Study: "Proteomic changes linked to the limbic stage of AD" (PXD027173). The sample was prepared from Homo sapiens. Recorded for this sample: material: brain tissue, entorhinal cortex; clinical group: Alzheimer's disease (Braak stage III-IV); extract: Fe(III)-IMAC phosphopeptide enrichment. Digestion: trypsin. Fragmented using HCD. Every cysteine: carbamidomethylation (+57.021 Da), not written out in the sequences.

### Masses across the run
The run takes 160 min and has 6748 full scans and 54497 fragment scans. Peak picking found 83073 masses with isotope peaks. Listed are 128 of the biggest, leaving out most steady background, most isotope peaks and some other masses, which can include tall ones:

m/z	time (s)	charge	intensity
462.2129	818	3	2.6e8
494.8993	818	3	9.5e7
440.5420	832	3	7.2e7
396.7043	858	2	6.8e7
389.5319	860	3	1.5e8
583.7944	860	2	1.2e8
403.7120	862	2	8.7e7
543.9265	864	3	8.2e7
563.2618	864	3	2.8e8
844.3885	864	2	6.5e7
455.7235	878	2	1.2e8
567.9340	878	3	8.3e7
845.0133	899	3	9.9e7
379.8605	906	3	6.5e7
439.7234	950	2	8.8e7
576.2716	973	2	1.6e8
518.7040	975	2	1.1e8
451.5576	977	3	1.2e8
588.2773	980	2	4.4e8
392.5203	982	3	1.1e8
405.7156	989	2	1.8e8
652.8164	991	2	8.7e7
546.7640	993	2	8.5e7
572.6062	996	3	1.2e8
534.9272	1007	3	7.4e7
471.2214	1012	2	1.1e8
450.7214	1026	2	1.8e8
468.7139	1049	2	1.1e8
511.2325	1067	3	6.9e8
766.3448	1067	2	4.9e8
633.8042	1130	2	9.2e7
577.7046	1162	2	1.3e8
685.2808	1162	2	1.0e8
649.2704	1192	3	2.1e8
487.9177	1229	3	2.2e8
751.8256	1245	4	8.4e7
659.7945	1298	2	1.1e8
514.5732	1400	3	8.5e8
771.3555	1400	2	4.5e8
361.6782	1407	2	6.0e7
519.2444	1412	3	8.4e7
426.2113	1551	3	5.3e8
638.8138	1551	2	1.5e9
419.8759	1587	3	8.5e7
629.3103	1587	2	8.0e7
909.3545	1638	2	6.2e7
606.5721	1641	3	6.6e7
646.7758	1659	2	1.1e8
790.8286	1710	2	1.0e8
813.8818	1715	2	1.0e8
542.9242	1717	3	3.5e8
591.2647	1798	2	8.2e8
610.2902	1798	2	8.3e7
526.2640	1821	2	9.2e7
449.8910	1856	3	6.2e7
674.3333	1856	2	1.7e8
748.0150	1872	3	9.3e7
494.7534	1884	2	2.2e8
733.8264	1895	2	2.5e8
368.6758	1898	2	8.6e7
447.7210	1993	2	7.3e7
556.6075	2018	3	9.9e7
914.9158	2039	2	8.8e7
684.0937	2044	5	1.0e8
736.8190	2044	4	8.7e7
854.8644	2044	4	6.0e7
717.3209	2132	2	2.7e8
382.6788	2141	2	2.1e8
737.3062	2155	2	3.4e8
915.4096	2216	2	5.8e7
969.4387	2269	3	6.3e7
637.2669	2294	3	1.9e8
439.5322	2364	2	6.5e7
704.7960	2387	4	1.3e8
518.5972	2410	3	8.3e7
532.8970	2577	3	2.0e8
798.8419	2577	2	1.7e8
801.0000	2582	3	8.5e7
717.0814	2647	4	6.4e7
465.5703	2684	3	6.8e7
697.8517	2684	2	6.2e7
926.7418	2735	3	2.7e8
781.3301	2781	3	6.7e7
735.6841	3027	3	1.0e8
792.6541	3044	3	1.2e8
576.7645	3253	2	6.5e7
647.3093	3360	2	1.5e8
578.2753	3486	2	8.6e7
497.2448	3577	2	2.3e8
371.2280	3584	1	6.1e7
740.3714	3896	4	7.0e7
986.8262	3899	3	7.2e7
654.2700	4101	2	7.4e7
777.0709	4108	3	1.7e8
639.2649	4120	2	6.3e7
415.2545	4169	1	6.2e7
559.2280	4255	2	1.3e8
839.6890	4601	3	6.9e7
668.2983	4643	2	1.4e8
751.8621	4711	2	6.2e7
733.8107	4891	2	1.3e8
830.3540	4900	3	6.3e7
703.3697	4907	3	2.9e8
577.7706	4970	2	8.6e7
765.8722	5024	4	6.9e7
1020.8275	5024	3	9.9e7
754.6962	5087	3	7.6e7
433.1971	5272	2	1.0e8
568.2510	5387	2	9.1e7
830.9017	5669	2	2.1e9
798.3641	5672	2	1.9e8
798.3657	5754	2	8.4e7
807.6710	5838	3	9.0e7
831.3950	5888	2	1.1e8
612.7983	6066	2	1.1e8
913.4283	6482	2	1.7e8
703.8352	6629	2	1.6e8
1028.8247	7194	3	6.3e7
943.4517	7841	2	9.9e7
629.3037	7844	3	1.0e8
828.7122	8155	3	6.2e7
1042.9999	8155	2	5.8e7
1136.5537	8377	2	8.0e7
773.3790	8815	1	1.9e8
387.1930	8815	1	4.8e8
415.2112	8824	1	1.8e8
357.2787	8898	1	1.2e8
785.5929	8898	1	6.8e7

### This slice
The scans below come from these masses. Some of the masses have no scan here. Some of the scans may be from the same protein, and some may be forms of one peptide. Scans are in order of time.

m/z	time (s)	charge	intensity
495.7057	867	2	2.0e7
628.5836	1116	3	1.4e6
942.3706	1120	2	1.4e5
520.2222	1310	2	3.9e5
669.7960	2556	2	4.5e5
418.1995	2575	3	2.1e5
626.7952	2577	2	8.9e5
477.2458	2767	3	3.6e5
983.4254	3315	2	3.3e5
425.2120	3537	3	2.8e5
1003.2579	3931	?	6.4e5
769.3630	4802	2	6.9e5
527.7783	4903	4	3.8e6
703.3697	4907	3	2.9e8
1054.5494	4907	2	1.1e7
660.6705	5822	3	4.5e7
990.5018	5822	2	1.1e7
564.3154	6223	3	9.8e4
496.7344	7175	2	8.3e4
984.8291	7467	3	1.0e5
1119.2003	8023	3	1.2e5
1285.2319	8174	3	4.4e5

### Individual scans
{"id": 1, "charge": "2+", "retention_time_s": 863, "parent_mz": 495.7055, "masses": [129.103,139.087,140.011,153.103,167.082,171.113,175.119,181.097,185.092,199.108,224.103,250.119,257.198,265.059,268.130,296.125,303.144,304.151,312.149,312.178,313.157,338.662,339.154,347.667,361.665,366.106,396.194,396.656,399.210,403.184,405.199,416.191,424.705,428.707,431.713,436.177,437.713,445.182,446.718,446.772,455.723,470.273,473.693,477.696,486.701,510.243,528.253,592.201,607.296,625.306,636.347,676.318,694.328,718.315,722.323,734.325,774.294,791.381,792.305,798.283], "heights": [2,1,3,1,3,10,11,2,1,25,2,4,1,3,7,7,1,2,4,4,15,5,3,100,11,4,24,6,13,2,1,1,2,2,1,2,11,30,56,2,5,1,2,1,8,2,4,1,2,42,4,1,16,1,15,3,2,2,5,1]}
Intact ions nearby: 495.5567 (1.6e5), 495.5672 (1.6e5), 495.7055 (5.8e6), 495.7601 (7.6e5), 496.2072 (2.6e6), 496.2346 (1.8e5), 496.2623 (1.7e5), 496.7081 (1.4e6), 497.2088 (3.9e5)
Peptide: TPS(+79.97)PESHR
How sure: secure
Fragment annotation: 347.667 y6-H3PO4++ | 446.718 precursor-H3PO4++ | 625.306 y5 | 445.182 y7++ | 199.108 b2 | 396.194 y7-H3PO4++ | 694.328 y6-H3PO4 | 313.157 y5++ | 399.210 y3 | 175.119 y1 | 171.113 a2 | 486.701 precursor-H2O++ | 268.130 b3-H3PO4 | 396.656 y6++ | 792.305 y6 | 366.106 b3 | 528.253 y4 | 312.178 y2 | 265.059 PS(+79.97) internal | 607.296 y5-H2O | 304.151 y5-H2O++ | 774.294 y6-H2O | 791.381 y7-H3PO4 | 181.097 b2-H2O | 436.177 y7-H2O++ | 510.243 y4-H2O | 718.315 b7-H3PO4 | 592.201 b5 | 798.283 b7-H2O

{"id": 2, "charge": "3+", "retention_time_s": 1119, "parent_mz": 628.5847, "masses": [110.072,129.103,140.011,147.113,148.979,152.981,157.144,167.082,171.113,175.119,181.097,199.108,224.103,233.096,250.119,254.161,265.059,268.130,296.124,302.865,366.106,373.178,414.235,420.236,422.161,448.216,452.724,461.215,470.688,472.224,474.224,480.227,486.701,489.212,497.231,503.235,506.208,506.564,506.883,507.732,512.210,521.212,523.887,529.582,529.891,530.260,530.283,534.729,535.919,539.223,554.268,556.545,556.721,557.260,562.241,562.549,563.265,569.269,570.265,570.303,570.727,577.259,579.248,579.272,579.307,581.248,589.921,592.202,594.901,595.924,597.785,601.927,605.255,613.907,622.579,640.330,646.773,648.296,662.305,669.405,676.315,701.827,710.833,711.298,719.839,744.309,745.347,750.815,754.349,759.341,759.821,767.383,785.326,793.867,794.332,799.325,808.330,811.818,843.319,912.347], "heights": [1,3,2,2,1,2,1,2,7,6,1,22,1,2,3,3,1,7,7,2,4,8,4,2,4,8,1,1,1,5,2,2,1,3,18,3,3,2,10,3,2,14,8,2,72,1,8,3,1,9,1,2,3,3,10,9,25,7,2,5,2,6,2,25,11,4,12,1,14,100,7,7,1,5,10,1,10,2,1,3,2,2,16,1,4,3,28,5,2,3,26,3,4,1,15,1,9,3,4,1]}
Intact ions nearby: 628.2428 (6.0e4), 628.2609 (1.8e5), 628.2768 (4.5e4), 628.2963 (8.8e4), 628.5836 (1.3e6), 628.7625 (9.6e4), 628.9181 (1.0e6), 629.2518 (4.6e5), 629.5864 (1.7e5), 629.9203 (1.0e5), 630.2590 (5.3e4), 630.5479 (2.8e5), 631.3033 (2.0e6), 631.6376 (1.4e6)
Relative to scan 1, the neutral mass is about 893.34 Da heavier. The peaks in common include scan 1's b2, b3, b5 and y1. Moved by the same mass, divided by the ion's charge: that scan's y5++ to 759.821 (y13++ here), y6++ to 843.319 (y14++ here).
Peptide: TPS(+79.97)PESHRS(+79.97)PAEGSER
How sure: secure
Fragment annotation: 595.924 precursor-H3PO4+++ | 745.347 y7 | 759.821 y13++ | 199.108 b2 | 710.833 y13-H3PO4++ | 794.332 y14-H3PO4++ | 521.212 b9-H3PO4++ | 594.901 y15+++ | 506.883 y13+++ | 646.773 y11++ | 622.579 precursor-H2O+++ | 562.549 y14+++ | 373.178 y7++ | 448.216 y4 | 268.130 b3-H3PO4 | 171.113 a2 | 597.785 y11-H3PO4++ | 175.119 y1 | 577.259 y5 | 750.815 y13-H2O++ | 843.319 y14++ | 366.106 b3 | 534.729 y9++ | 648.296 y6 | 592.202 b5 | 486.701 b8++ | 554.268 y10-H3PO4++ | 265.059 PS(+79.97) internal | 605.255 b11-H3PO4++ | 711.298 y12++ | 181.097 b2-H2O | 110.072 H immonium | 912.347 y8 | 662.305 y12-H3PO4++

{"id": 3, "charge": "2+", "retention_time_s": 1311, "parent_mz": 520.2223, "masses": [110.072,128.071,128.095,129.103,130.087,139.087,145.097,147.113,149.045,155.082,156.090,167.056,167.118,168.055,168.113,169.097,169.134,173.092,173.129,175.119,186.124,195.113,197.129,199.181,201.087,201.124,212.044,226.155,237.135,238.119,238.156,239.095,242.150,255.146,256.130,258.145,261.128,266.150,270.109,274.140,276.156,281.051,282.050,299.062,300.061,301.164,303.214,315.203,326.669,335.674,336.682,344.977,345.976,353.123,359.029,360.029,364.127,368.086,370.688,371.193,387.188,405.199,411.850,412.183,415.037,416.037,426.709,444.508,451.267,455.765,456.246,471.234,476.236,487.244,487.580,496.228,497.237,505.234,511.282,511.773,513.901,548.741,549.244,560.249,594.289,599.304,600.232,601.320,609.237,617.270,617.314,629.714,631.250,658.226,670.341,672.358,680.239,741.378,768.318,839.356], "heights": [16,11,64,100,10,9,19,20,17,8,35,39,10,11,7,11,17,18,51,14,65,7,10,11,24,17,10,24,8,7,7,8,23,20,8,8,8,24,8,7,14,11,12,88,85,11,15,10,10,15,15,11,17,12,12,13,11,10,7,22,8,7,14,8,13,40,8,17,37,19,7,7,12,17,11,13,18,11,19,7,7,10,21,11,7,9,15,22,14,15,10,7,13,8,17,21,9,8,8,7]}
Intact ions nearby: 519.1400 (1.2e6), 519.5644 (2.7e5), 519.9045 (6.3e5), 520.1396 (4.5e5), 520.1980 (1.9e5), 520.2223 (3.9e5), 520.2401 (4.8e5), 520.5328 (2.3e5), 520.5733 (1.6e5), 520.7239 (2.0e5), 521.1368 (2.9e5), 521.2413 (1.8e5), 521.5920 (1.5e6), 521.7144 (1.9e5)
Peptide: AES(+79.97)PVKEEA
How sure: uncertain
Fragment annotation: 201.087 b2 | 371.193 y7-H3PO4++ | 672.358 y6 | 173.092 a2 | 336.682 y6++ | 476.236 y4 | 368.086 b3 | 741.378 y7-H3PO4 | 426.709 b8-H3PO4++ | 270.109 b3-H3PO4 | 839.356 y7 | 471.234 precursor-H3PO4++

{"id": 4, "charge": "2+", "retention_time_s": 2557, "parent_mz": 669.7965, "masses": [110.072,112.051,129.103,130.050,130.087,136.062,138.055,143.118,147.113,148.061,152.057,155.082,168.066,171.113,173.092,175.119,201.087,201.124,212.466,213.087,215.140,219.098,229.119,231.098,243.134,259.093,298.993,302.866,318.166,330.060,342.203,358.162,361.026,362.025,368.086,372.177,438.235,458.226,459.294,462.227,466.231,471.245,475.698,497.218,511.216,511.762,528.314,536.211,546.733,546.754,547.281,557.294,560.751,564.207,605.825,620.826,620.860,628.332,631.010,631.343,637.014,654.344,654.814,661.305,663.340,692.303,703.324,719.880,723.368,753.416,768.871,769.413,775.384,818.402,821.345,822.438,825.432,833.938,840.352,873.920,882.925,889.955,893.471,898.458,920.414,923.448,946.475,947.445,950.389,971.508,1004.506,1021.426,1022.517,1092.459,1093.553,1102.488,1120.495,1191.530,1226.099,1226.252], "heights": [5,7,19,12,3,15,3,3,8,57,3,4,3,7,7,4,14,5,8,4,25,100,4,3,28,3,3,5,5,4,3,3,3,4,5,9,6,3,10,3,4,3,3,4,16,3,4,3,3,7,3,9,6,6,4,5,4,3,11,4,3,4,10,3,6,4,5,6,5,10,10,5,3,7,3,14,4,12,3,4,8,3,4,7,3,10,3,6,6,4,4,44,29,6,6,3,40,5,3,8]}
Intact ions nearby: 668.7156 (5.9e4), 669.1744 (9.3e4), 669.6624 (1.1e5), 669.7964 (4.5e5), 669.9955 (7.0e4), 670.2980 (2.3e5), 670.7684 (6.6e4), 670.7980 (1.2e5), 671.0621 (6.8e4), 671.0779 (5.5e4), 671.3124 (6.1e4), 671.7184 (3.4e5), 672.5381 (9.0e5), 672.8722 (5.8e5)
Peptide: AES(+79.97)PVKEEAVAE
How sure: secure
Fragment annotation: 219.098 y2 | 148.061 y1 | 1021.426 b9 | 1120.495 b10 | 1022.517 b10-H3PO4 | 511.216 b9++ | 201.087 b2 | 130.050 y1-H2O | 923.448 b9-H3PO4 | 173.092 a2 | 171.113 AV internal | 950.389 b8 | 560.751 b10++ | 1093.553 b11-H3PO4 | 564.207 b5 | 1191.530 b11 | 368.086 b3 | 318.166 y3 | 723.368 b7-H3PO4 | 466.231 b5-H3PO4 | 654.344 PVKEEA internal | 692.303 b6 | 971.508 y9 | 475.698 b8++ | 259.093 EE internal | 821.345 b7 | 775.384 y7 | 462.227 b9-H3PO4++ | 143.118 AV-CO internal | 1102.488 b10-H2O | 231.098 EE-CO internal | 536.211 a5 | 547.281 b11-H3PO4++ | 511.762 b10-H3PO4++ | 458.226 KEEA internal

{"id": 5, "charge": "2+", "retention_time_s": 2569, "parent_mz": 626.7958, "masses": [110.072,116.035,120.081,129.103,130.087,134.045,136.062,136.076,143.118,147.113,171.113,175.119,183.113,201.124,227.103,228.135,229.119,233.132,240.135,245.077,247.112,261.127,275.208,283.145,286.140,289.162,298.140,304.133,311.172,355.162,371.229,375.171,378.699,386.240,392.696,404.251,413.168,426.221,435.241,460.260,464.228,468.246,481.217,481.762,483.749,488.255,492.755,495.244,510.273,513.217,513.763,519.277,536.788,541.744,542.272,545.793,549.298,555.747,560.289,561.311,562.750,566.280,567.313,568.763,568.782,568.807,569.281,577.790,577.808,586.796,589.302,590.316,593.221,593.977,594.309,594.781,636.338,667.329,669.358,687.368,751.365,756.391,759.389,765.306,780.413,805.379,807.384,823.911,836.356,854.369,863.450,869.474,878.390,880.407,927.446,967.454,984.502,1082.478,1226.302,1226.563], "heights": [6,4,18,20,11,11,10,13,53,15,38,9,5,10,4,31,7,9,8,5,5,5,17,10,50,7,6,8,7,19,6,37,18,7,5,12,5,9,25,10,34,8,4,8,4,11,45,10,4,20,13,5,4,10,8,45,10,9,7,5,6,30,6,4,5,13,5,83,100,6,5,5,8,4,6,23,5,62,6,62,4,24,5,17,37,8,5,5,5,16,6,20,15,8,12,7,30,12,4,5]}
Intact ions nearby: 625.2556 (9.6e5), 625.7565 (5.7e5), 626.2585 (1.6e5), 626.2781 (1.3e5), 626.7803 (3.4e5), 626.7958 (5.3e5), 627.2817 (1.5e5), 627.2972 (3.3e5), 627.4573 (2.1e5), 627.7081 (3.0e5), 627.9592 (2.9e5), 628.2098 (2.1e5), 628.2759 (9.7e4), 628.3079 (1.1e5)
Peptide: GLDLS(+79.97)PADEKK
How sure: secure
Fragment annotation: 577.808 precursor-H3PO4++ | 687.368 y6 | 143.118 a2 | 286.140 b3 | 492.755 y9-H3PO4++ | 171.113 b2 | 984.502 y9-H3PO4 | 435.241 y8-H3PO4++ | 756.391 y7-H3PO4 | 869.474 y8-H3PO4 | 129.103 y1-H2O | 378.699 y7-H3PO4++ | 275.208 y2 | 854.369 y7 | 147.113 y1 | 1082.478 y9 | 404.251 y3 | 130.087 y1-NH3 | 549.298 y10-H3PO4++ | 201.124 LD-CO internal | 541.744 y9++ | 880.407 b9-H3PO4 | 468.246 b5-H3PO4 | 386.240 y3-H2O | 967.454 y8 | 229.119 LD internal | 669.358 y6-H2O | 245.077 DE internal | 636.338 b7-H3PO4 | 590.316 y5 | 413.168 PADE internal | 519.277 y4 | 836.356 y7-H2O | 751.365 b8-H3PO4

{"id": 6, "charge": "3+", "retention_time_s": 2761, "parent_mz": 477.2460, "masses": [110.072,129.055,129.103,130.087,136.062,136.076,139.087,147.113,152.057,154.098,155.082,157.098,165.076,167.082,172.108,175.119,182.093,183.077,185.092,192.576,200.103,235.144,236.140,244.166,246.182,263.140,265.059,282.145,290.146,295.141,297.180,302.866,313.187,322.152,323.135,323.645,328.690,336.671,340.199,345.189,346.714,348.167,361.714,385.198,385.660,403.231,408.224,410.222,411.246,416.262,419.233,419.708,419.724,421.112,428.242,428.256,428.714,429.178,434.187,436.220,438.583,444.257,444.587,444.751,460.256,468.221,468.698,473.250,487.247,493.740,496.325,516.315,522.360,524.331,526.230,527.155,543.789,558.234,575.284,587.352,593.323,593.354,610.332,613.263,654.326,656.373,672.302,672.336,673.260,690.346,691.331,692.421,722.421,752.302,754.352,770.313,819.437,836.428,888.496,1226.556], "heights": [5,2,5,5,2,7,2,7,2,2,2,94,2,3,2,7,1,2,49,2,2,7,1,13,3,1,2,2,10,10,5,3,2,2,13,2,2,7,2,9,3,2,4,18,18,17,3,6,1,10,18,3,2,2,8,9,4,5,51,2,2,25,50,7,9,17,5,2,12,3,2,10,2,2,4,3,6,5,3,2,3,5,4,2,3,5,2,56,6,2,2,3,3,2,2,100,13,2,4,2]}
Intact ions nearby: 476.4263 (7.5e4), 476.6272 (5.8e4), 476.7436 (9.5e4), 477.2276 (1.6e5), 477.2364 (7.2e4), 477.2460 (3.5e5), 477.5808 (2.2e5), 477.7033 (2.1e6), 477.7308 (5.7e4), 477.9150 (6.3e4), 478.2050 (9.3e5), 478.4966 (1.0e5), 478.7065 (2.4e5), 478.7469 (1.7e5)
Peptide: RTSVPS(+79.97)PEHLVK
How sure: secure
Fragment annotation: 444.587 precursor-H3PO4+++ | 444.257 b4 | 487.247 b9-H3PO4++ | 416.262 a4 | 345.189 b3 | 147.113 y1 | 444.751 y8-H3PO4++ | 543.789 b10-H3PO4++ | 130.087 y1-NH3 | 129.103 y1-H2O | 110.072 H immonium | 361.714 y6++ | 888.496 y8-H3PO4 | 610.332 b6-H3PO4 | 722.421 y6 | 593.323 b11-H3PO4++ | 493.740 y8++ | 246.182 y2 | 496.325 y4 | 836.428 b8-H3PO4 | 313.187 y5++

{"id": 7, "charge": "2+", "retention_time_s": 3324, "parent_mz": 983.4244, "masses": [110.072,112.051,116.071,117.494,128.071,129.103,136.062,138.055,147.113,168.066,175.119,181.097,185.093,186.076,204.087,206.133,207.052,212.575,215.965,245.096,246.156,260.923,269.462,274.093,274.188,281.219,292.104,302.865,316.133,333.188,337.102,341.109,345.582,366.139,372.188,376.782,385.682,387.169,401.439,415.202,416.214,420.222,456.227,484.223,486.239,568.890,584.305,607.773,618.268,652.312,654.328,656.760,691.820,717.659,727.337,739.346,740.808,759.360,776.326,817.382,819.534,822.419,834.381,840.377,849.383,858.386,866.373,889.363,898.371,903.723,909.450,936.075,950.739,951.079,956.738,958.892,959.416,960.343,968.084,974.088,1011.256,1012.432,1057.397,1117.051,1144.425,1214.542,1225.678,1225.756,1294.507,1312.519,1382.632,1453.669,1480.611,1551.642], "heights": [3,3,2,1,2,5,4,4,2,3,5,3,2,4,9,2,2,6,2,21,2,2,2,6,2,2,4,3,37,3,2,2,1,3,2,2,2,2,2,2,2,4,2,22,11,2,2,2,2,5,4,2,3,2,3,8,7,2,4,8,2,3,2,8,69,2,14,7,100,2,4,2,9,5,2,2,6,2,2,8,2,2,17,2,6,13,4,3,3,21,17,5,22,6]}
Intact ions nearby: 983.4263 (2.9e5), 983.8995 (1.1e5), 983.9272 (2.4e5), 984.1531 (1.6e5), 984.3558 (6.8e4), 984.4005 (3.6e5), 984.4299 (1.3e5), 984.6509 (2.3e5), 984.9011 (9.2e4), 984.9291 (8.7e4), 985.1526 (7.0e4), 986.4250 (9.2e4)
Peptide: AVPM(+15.99)APAPASPGSS(+79.97)NDSSAR
How sure: uncertain
Lower-ranked matches: AVPM(+15.99)APAPASPGS(+79.97)SNDSSAR, outside chance; AVPM(+15.99)APAPASPGSSNDS(+79.97)SAR, outside chance
Fragment annotation, assuming the first: 898.371 y18++ | 849.383 y18-H3PO4++ | 316.133 PM(+15.99)A internal | 484.223 PM(+15.99)APA internal | 1480.611 y15 | 1312.519 y13 | 245.096 PM(+15.99) internal | 1057.397 y10 | 1382.632 y15-H3PO4 | 866.373 y18-CH4SO++ | 1214.542 y13-H3PO4 | 486.239 b5 | 889.363 y18-H2O++ | 740.808 y15++ | 959.416 y10-H3PO4 | 1551.642 y16 | 1144.425 y11 | 175.119 y1 | 1453.669 y16-H3PO4 | 776.326 y16++ | 654.328 b7 | 420.222 y4 | 909.450 b10 | 691.820 y15-H3PO4++ | 1294.507 y13-H2O | 333.188 y3 | 727.337 y16-H3PO4++ | 822.419 b9 | 415.202 b4 | 960.343 y9 | 246.156 y2 | 185.093 SP internal | 656.760 y13++ | 387.169 M(+15.99)APA internal | 607.773 y13-H3PO4++

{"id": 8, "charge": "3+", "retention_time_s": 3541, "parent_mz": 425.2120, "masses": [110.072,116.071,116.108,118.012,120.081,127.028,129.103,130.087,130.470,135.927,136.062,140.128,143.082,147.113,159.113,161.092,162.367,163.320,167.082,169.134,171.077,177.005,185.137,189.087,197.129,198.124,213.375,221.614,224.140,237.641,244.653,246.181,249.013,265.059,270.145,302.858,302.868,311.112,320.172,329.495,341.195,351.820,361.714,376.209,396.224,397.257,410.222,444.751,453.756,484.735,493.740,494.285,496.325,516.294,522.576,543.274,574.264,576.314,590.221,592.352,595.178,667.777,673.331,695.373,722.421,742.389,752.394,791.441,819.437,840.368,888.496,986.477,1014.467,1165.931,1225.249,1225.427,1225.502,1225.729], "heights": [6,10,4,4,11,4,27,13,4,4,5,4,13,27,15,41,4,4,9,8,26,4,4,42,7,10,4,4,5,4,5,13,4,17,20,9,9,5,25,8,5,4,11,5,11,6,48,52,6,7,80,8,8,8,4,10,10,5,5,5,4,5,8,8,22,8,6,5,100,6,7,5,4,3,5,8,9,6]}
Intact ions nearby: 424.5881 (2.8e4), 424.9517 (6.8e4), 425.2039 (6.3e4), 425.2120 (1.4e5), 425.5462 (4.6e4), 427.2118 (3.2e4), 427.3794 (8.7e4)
Relative to scan 6, the neutral mass is about 156.10 Da lighter. The peaks in common include scan 6's y1, y2, y4, y6, y6++ and y8++. Shifted by that mass: that scan's b3 to 189.087 (b2 here).
Peptide: TSVPS(+79.97)PEHLVK
How sure: secure
Fragment annotation: 493.740 y8++ | 444.751 y8-H3PO4++ | 189.087 b2 | 161.092 a2 | 147.113 y1 | 129.103 y1-H2O | 171.077 b2-H2O | 722.421 y6 | 270.145 b3-H2O | 265.059 PS(+79.97) internal | 130.087 y1-NH3 | 246.181 y2 | 361.714 y6++ | 396.224 y7-H3PO4++ | 543.274 y9++ | 496.325 y4 | 329.495 y8+++ | 169.134 VP-CO internal | 494.285 y9-H3PO4++ | 197.129 VP internal | 484.735 y8-H2O++ | 888.496 y8-H3PO4 | 110.072 H immonium | 576.314 PEHLV internal | 791.441 y7-H3PO4 | 986.477 y8

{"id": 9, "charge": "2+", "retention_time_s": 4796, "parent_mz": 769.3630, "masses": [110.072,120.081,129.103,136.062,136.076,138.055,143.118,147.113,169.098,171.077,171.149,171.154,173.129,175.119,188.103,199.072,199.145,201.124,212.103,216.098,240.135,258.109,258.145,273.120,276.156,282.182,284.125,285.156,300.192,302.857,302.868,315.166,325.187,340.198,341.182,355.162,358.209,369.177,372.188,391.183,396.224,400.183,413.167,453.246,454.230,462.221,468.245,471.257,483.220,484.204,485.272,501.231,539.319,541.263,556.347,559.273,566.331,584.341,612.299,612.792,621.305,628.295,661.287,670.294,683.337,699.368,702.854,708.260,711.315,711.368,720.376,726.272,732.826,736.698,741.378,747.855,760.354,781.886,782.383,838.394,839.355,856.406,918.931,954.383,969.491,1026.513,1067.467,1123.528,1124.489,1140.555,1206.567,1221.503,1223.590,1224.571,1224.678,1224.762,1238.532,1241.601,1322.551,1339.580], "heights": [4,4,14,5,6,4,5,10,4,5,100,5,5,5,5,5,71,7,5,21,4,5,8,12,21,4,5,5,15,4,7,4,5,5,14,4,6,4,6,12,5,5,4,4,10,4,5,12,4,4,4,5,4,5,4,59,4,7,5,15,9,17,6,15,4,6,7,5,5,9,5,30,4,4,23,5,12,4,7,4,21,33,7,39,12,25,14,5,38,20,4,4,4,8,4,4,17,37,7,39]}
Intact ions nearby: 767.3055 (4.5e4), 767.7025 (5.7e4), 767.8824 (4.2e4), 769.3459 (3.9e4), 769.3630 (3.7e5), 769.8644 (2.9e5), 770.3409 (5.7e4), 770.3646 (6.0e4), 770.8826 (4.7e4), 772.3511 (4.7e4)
Peptide: VVTNGLDLS(+79.97)PADEK
How sure: secure
Fragment annotation: 171.149 a2 | 199.145 b2 | 559.273 y5 | 954.383 y8 | 1339.580 y12 | 1124.489 y10 | 1241.601 y12-H3PO4 | 856.406 y8-H3PO4 | 726.272 y6 | 1026.513 y10-H3PO4 | 741.378 y7-H3PO4 | 216.098 TN internal | 276.156 y2 | 839.355 y7 | 1140.555 y11-H3PO4 | 628.295 y6-H3PO4 | 1238.532 y11 | 670.294 y12++ | 300.192 b3 | 129.103 y1-H2O | 1067.467 y9 | 273.120 TNG internal | 471.257 b5 | 760.354 precursor-H2O++ | 391.183 y3 | 969.491 y9-H3PO4 | 147.113 y1 | 454.230 b5-NH3 | 621.305 y12-H3PO4++ | 258.145 y2-H2O | 1322.551 y12-NH3 | 201.124 VT internal | 584.341 b6 | 661.287 y12-H2O++ | 699.368 b7 | 372.188 VTNG internal | 708.260 y6-H2O | 720.376 precursor-H3PO4++ | 188.103 TN-CO internal | 711.315 y13-NH3++ | 173.129 VT-CO internal | 541.263 y5-H2O | 396.224 b4-H2O | 285.156 NGL internal | 400.183 NGLD internal | 284.125 PAD internal | 1221.503 y11-NH3 | 282.182 b3-H2O | 462.221 y4 | 453.246 b5-H2O | 413.167 PADE internal | 566.331 b6-H2O | 315.166 VTN internal | 169.098 PA internal | 556.347 a6

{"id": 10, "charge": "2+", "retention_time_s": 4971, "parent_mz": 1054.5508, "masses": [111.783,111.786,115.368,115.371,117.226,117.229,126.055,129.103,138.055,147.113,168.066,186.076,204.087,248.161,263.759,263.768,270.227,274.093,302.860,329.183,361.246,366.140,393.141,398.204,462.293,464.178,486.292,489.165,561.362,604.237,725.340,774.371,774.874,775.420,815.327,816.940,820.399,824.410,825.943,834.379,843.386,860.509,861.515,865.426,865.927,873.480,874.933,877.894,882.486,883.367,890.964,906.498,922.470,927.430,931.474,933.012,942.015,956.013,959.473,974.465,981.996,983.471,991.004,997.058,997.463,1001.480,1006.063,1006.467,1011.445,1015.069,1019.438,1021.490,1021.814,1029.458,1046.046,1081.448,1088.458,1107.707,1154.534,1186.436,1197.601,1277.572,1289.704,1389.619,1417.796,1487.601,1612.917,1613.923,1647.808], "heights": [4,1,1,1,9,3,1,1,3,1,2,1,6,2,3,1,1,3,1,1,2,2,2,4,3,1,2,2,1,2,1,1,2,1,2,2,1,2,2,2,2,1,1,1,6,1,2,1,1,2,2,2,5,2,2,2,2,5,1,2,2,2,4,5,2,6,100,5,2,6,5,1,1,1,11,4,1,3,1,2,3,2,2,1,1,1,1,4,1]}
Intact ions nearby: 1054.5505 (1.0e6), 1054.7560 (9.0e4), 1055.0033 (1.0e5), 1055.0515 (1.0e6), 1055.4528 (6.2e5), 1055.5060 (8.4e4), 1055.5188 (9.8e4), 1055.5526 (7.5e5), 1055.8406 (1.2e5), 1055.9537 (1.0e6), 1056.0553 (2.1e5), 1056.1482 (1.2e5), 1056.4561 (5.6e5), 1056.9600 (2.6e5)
Peptide: KAES(+79.97)PVKEEAVAEVVTITK
How sure: probable
Fragment annotation: 1046.046 precursor-NH3++ | 398.204 b4-H3PO4 | 462.293 y4 | 981.996 y18-NH3++ | 774.874 b14++ isotope | 248.161 y2 | 361.246 y3 | 129.103 y1-H2O | 865.426 b16-H2O++ | 774.371 b14++ | 147.113 y1 | 561.362 y5 | 861.515 y8 isotope | 860.509 y8 | 1612.917 y15 | 329.183 b3 | 820.399 b7

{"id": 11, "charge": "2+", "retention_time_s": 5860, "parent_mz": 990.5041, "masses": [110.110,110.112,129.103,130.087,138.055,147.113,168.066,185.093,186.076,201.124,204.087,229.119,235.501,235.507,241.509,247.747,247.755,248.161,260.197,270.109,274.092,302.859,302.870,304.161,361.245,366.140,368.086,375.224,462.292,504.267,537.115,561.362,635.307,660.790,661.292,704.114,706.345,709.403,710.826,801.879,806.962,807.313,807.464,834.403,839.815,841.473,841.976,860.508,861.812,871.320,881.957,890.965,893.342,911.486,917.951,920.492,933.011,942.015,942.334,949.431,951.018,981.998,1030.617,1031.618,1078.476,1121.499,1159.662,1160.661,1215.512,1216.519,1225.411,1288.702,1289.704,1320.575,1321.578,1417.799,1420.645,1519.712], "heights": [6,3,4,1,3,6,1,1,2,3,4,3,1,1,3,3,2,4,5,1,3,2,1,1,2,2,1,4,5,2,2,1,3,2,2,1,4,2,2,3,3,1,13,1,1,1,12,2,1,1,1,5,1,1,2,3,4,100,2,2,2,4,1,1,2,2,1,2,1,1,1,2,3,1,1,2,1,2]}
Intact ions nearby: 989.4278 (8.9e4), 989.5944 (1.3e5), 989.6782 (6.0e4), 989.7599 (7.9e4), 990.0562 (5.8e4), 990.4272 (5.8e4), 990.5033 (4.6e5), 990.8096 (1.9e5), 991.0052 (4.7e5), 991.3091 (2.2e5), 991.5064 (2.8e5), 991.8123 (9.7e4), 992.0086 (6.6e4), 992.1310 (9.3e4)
Relative to scan 10, the neutral mass is about 128.09 Da lighter. Recurring here: scan 10's y1, y2, y3, y4, y5 and y8.
Peptide: AES(+79.97)PVKEEAVAEVVTITK
How sure: probable
Fragment annotation: 147.113 y1 | 462.292 y4 | 248.161 y2 | 129.103 y1-H2O | 806.962 y15++ | 1289.704 y12 isotope | 661.292 b12++ isotope | 1288.702 y12 | 361.245 y3 | 660.790 b12++ | 860.508 y8 | 1321.578 b12 isotope | 561.362 y5 | 130.087 y1-NH3 | 881.957 y16-NH3++ | 841.473 y16-H3PO4++ | 1031.618 y10 isotope | 1030.617 y10 | 270.109 b3-H3PO4 | 368.086 b3 | 1320.575 b12 | 1159.662 y11

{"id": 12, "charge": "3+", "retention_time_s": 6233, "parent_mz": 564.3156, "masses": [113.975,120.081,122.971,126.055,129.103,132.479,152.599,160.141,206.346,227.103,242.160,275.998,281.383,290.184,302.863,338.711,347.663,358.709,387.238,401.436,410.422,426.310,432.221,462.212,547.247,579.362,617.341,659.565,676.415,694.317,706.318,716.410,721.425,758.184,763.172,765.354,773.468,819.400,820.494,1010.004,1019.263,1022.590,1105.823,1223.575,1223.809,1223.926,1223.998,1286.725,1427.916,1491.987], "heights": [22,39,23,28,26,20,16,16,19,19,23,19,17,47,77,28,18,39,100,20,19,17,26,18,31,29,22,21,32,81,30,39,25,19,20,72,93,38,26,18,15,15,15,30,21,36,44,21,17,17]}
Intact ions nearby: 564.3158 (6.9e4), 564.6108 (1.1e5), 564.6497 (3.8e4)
Peptide: KT(+79.97)PELGIVPPPPIPR
How sure: probable
Fragment annotation: 387.238 y7++ | 773.468 y7 | 290.184 y5++ | 819.400 b7 | 676.415 y6 | 706.318 b6 | 579.362 y5 | 338.711 y6++ | 820.494 b8-H3PO4 | 721.425 b7-H3PO4

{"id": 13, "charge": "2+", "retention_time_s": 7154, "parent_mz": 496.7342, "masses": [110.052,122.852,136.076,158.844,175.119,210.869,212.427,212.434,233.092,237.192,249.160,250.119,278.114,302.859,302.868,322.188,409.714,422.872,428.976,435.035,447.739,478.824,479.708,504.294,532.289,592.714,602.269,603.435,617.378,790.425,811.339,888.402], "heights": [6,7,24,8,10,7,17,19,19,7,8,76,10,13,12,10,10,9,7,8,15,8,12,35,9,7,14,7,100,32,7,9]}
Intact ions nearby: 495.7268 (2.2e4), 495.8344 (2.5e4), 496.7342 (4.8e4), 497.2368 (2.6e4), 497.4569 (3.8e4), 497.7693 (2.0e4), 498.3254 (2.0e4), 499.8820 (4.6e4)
Peptide: NYLS(+79.97)IFR
How sure: secure
Fragment annotation: 617.378 y5-H3PO4 | 250.119 a2 | 504.294 y4-H3PO4 | 136.076 Y immonium | 447.739 precursor-H3PO4++ | 602.269 y4 | 278.114 b2 | 322.188 y2 | 175.119 y1

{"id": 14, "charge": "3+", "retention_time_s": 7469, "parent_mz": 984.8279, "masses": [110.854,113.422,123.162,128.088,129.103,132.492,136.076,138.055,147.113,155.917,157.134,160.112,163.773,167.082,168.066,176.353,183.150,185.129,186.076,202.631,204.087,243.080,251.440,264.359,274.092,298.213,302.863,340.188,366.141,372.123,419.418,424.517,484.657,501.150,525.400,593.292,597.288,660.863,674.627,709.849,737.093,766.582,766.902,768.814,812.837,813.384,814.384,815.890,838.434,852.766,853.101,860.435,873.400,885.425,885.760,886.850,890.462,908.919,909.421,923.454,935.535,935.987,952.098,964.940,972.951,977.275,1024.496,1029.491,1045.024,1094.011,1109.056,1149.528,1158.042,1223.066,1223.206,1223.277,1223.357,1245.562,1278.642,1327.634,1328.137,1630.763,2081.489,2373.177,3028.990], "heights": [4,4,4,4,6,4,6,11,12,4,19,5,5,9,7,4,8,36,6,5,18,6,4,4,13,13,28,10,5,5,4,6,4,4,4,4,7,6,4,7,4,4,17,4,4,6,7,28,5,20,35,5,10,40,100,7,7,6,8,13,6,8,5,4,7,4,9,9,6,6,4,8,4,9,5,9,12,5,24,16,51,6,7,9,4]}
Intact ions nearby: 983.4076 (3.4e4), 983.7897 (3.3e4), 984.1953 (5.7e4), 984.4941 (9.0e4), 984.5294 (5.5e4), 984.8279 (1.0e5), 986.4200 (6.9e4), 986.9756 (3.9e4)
Peptide: ALLPLEQELQADPDSGRPLQGS(+79.97)LGPGGR selected as M+1
How sure: favoured
Lower-ranked matches: ALLPLEQELQADPDS(+79.97)GRPLQGSLGPGGR selected as M+1, outside chance
Fragment annotation, assuming the first: 885.760 y25+++ isotope | 1328.137 y25++ isotope | 885.425 y25+++ | 185.129 b2 | 815.890 y16++ | 1278.642 y25-H3PO4++ | 157.134 a2 | 766.902 y16-H3PO4++ | 1327.634 y25++ | 298.213 b3 | 873.400 y17++ | 340.188 PLE internal | 1029.491 y20++ | 1149.528 y22-NH3++ | 909.421 y18++ isotope | 972.951 y19++ | 597.288 PLEQE internal | 709.849 y14++ | 660.863 y14-H3PO4++ | 1045.024 y21-H3PO4++ | 1094.011 y21++ | 908.919 y18++ | 1630.763 y16 | 1158.042 y22++ | 1109.056 y22-H3PO4++

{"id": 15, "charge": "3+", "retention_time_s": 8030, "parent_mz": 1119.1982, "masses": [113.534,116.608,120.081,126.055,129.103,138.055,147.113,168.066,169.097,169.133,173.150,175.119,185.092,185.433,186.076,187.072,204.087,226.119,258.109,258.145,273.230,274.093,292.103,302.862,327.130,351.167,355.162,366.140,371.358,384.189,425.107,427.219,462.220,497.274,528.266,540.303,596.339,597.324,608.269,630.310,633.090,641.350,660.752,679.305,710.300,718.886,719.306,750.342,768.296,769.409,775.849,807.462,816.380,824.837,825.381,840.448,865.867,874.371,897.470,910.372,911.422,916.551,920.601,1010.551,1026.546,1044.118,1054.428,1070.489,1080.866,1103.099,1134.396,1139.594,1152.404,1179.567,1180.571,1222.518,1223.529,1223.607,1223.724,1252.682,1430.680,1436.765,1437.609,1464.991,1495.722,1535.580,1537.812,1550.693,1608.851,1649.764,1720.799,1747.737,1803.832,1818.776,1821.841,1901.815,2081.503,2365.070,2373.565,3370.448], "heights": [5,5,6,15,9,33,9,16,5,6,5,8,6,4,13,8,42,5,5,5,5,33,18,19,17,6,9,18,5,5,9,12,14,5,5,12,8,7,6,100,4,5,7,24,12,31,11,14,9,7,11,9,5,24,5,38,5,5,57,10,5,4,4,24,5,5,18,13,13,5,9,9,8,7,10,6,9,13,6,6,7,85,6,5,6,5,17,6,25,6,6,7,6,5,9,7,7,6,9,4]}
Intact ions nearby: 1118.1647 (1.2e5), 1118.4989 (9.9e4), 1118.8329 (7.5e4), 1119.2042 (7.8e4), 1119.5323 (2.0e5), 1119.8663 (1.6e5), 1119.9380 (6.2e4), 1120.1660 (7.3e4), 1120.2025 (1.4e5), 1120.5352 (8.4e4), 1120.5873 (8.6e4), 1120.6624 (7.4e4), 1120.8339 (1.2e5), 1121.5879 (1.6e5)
Peptide: GEAS(+79.97)PPSAACGSPASQLVATPSLELGPIPAGEEK
How sure: probable
Fragment annotation: 630.310 y6 | 1436.765 y14 | 897.470 y9 | 840.448 y8 | 718.886 y14++ | 1608.851 y16 | 679.305 b8-H3PO4 | 1010.551 y10 | 1054.428 b12-H3PO4 | 327.130 b4-H3PO4 | 1537.812 y15 | 462.220 y4 | 750.342 b9-H3PO4 | 427.219 PSLE internal | 540.303 PSLEL internal | 910.372 b10-H3PO4 | 129.103 y1-H2O | 1821.841 b20-H3PO4 | 1134.396 b12-H2O | 425.107 b4 | 1139.594 y11 | 147.113 y1 | 355.162 PAGE internal | 1223.529 b14-H3PO4 isotope | 596.339 PASQLV internal | 187.072 b2 | 1152.404 b12 | 1901.815 b20-H2O | 1747.737 b18 | 597.324 PSLELG internal | 769.409 y15++ | 1252.682 y12 | 1550.693 b17-H3PO4 | 1720.799 b19-H3PO4 | 1222.518 b14-H3PO4 | 608.269 b7-H3PO4 | 185.092 PS internal | 1437.609 b16-H3PO4 | 384.189 PASQ internal | 226.119 PAG internal | 1535.580 b16 | 258.109 b3 | 258.145 y2-H2O | 1818.776 b19 | 169.097 PA internal | 497.274 PASQL internal

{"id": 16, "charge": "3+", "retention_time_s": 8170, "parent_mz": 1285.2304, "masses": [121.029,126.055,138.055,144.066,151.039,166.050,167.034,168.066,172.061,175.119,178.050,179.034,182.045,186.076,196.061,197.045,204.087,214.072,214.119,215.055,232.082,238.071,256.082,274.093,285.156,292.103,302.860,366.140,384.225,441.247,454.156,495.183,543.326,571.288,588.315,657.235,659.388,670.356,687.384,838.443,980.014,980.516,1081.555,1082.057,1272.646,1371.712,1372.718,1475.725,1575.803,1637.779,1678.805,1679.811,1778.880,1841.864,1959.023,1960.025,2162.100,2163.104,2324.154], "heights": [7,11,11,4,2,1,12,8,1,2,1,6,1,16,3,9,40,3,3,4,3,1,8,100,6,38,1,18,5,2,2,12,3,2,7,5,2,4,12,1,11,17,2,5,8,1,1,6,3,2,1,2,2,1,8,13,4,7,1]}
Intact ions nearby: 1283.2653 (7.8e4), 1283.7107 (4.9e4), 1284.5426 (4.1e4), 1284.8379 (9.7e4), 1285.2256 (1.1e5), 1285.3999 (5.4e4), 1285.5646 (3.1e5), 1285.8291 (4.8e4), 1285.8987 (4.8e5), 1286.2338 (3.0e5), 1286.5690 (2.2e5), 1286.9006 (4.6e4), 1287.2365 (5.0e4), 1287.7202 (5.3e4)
Peptide: NVAVGFVPTETATEPTGLR with O-linked sugar of composition HexNAc2Hex2NeuAc4 (+1894.646 Da); the site is not settled
How sure: probable
Fragment annotation: 274.093 NeuAc-H2O | 204.087 HexNAc | 292.103 NeuAc | 366.140 HexHexNAc | 980.516 Y0++ isotope | 186.076 HexNAc-H2O | 1960.025 Y0 isotope | 687.384 b7 | 980.014 Y0++ | 138.055 HexNAc fragment | 1272.646 y12 | 1959.023 Y0 | 168.066 HexNAc-2H2O | 2163.104 Y1 isotope | 588.315 b6 | 285.156 b3 | 657.235 HexHexNAcNeuAc | 384.225 b4 | 1082.057 Y1++ isotope | 670.356 b7-NH3 | 144.066 HexNAc fragment | 2162.100 Y1 | 543.326 y5 | 1575.803 y15 | 214.119 b2 | 1081.555 Y1++ | 659.388 a7 | 571.288 b6-NH3 | 175.119 y1 | 441.247 b5 | 1372.718 y13 isotope | 1371.712 y13

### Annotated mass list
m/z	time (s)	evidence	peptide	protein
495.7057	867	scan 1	TPS(+79.97)PESHR	MAP1S
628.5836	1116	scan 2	TPS(+79.97)PESHRS(+79.97)PAEGSER	MAP1S
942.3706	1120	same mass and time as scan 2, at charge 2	TPS(+79.97)PESHRS(+79.97)PAEGSER	MAP1S
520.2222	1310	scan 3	AES(+79.97)PVKEEA (uncertain)	NEFM, if the peptide is right
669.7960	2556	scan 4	AES(+79.97)PVKEEAVAE	NEFM
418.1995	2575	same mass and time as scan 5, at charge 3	GLDLS(+79.97)PADEKK	NEFM
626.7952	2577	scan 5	GLDLS(+79.97)PADEKK	NEFM
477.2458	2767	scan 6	RTSVPS(+79.97)PEHLVK	DENND1A (or a close relative)
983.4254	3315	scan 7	AVPM(+15.99)APAPASPGSS(+79.97)NDSSAR (site uncertain)	MAP1S
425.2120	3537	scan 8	TSVPS(+79.97)PEHLVK	DENND1A (or a close relative)
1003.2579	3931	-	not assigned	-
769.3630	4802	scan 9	VVTNGLDLS(+79.97)PADEK	NEFM
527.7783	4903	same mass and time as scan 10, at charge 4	KAES(+79.97)PVKEEAVAEVVTITK	NEFM
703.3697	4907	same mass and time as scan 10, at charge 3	KAES(+79.97)PVKEEAVAEVVTITK	NEFM
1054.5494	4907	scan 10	KAES(+79.97)PVKEEAVAEVVTITK	NEFM
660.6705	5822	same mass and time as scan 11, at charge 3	AES(+79.97)PVKEEAVAEVVTITK	NEFM
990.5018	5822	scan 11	AES(+79.97)PVKEEAVAEVVTITK	NEFM
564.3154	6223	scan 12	KT(+79.97)PELGIVPPPPIPR	DENND1A (or a close relative)
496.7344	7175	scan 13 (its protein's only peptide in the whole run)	NYLS(+79.97)IFR	CAPN1 (rests on one peptide)
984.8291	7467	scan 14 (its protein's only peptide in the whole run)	ALLPLEQELQADPDSGRPLQGS(+79.97)LGPGGR selected as M+1 (site uncertain)	PEX10 (rests on one peptide)
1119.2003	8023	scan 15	GEAS(+79.97)PPSAACGSPASQLVATPSLELGPIPAGEEK	MAP1S
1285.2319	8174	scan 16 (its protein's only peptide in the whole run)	NVAVGFVPTETATEPTGLR with O-linked sugar of composition HexNAc2Hex2NeuAc4 (+1894.646 Da); the site is not settled	NCAN (rests on one peptide)

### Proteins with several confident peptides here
- Scans 1, 2, 7 and 15: 4 peptides of Microtubule-associated protein 1S (MAP1S, Q66K74). These scans cover residues 589-622, 638-653 and 750-769 of its 1059 residues.
- Scans 4, 5, 9, 10 and 11: 5 peptides of Neurofilament medium polypeptide (NEFM, P07197). These scans cover residues 733-751 and 829-843 of its 916 residues. Scan 3 may belong here too.
- Scans 6, 8 and 12: 3 peptides of Isoform 7 of DENN domain-containing protein 1A (DENND1A, Q8TEH3-7). These scans cover residues 476-487 and 707-721 of its 1010 residues. Each could also come from a close relative.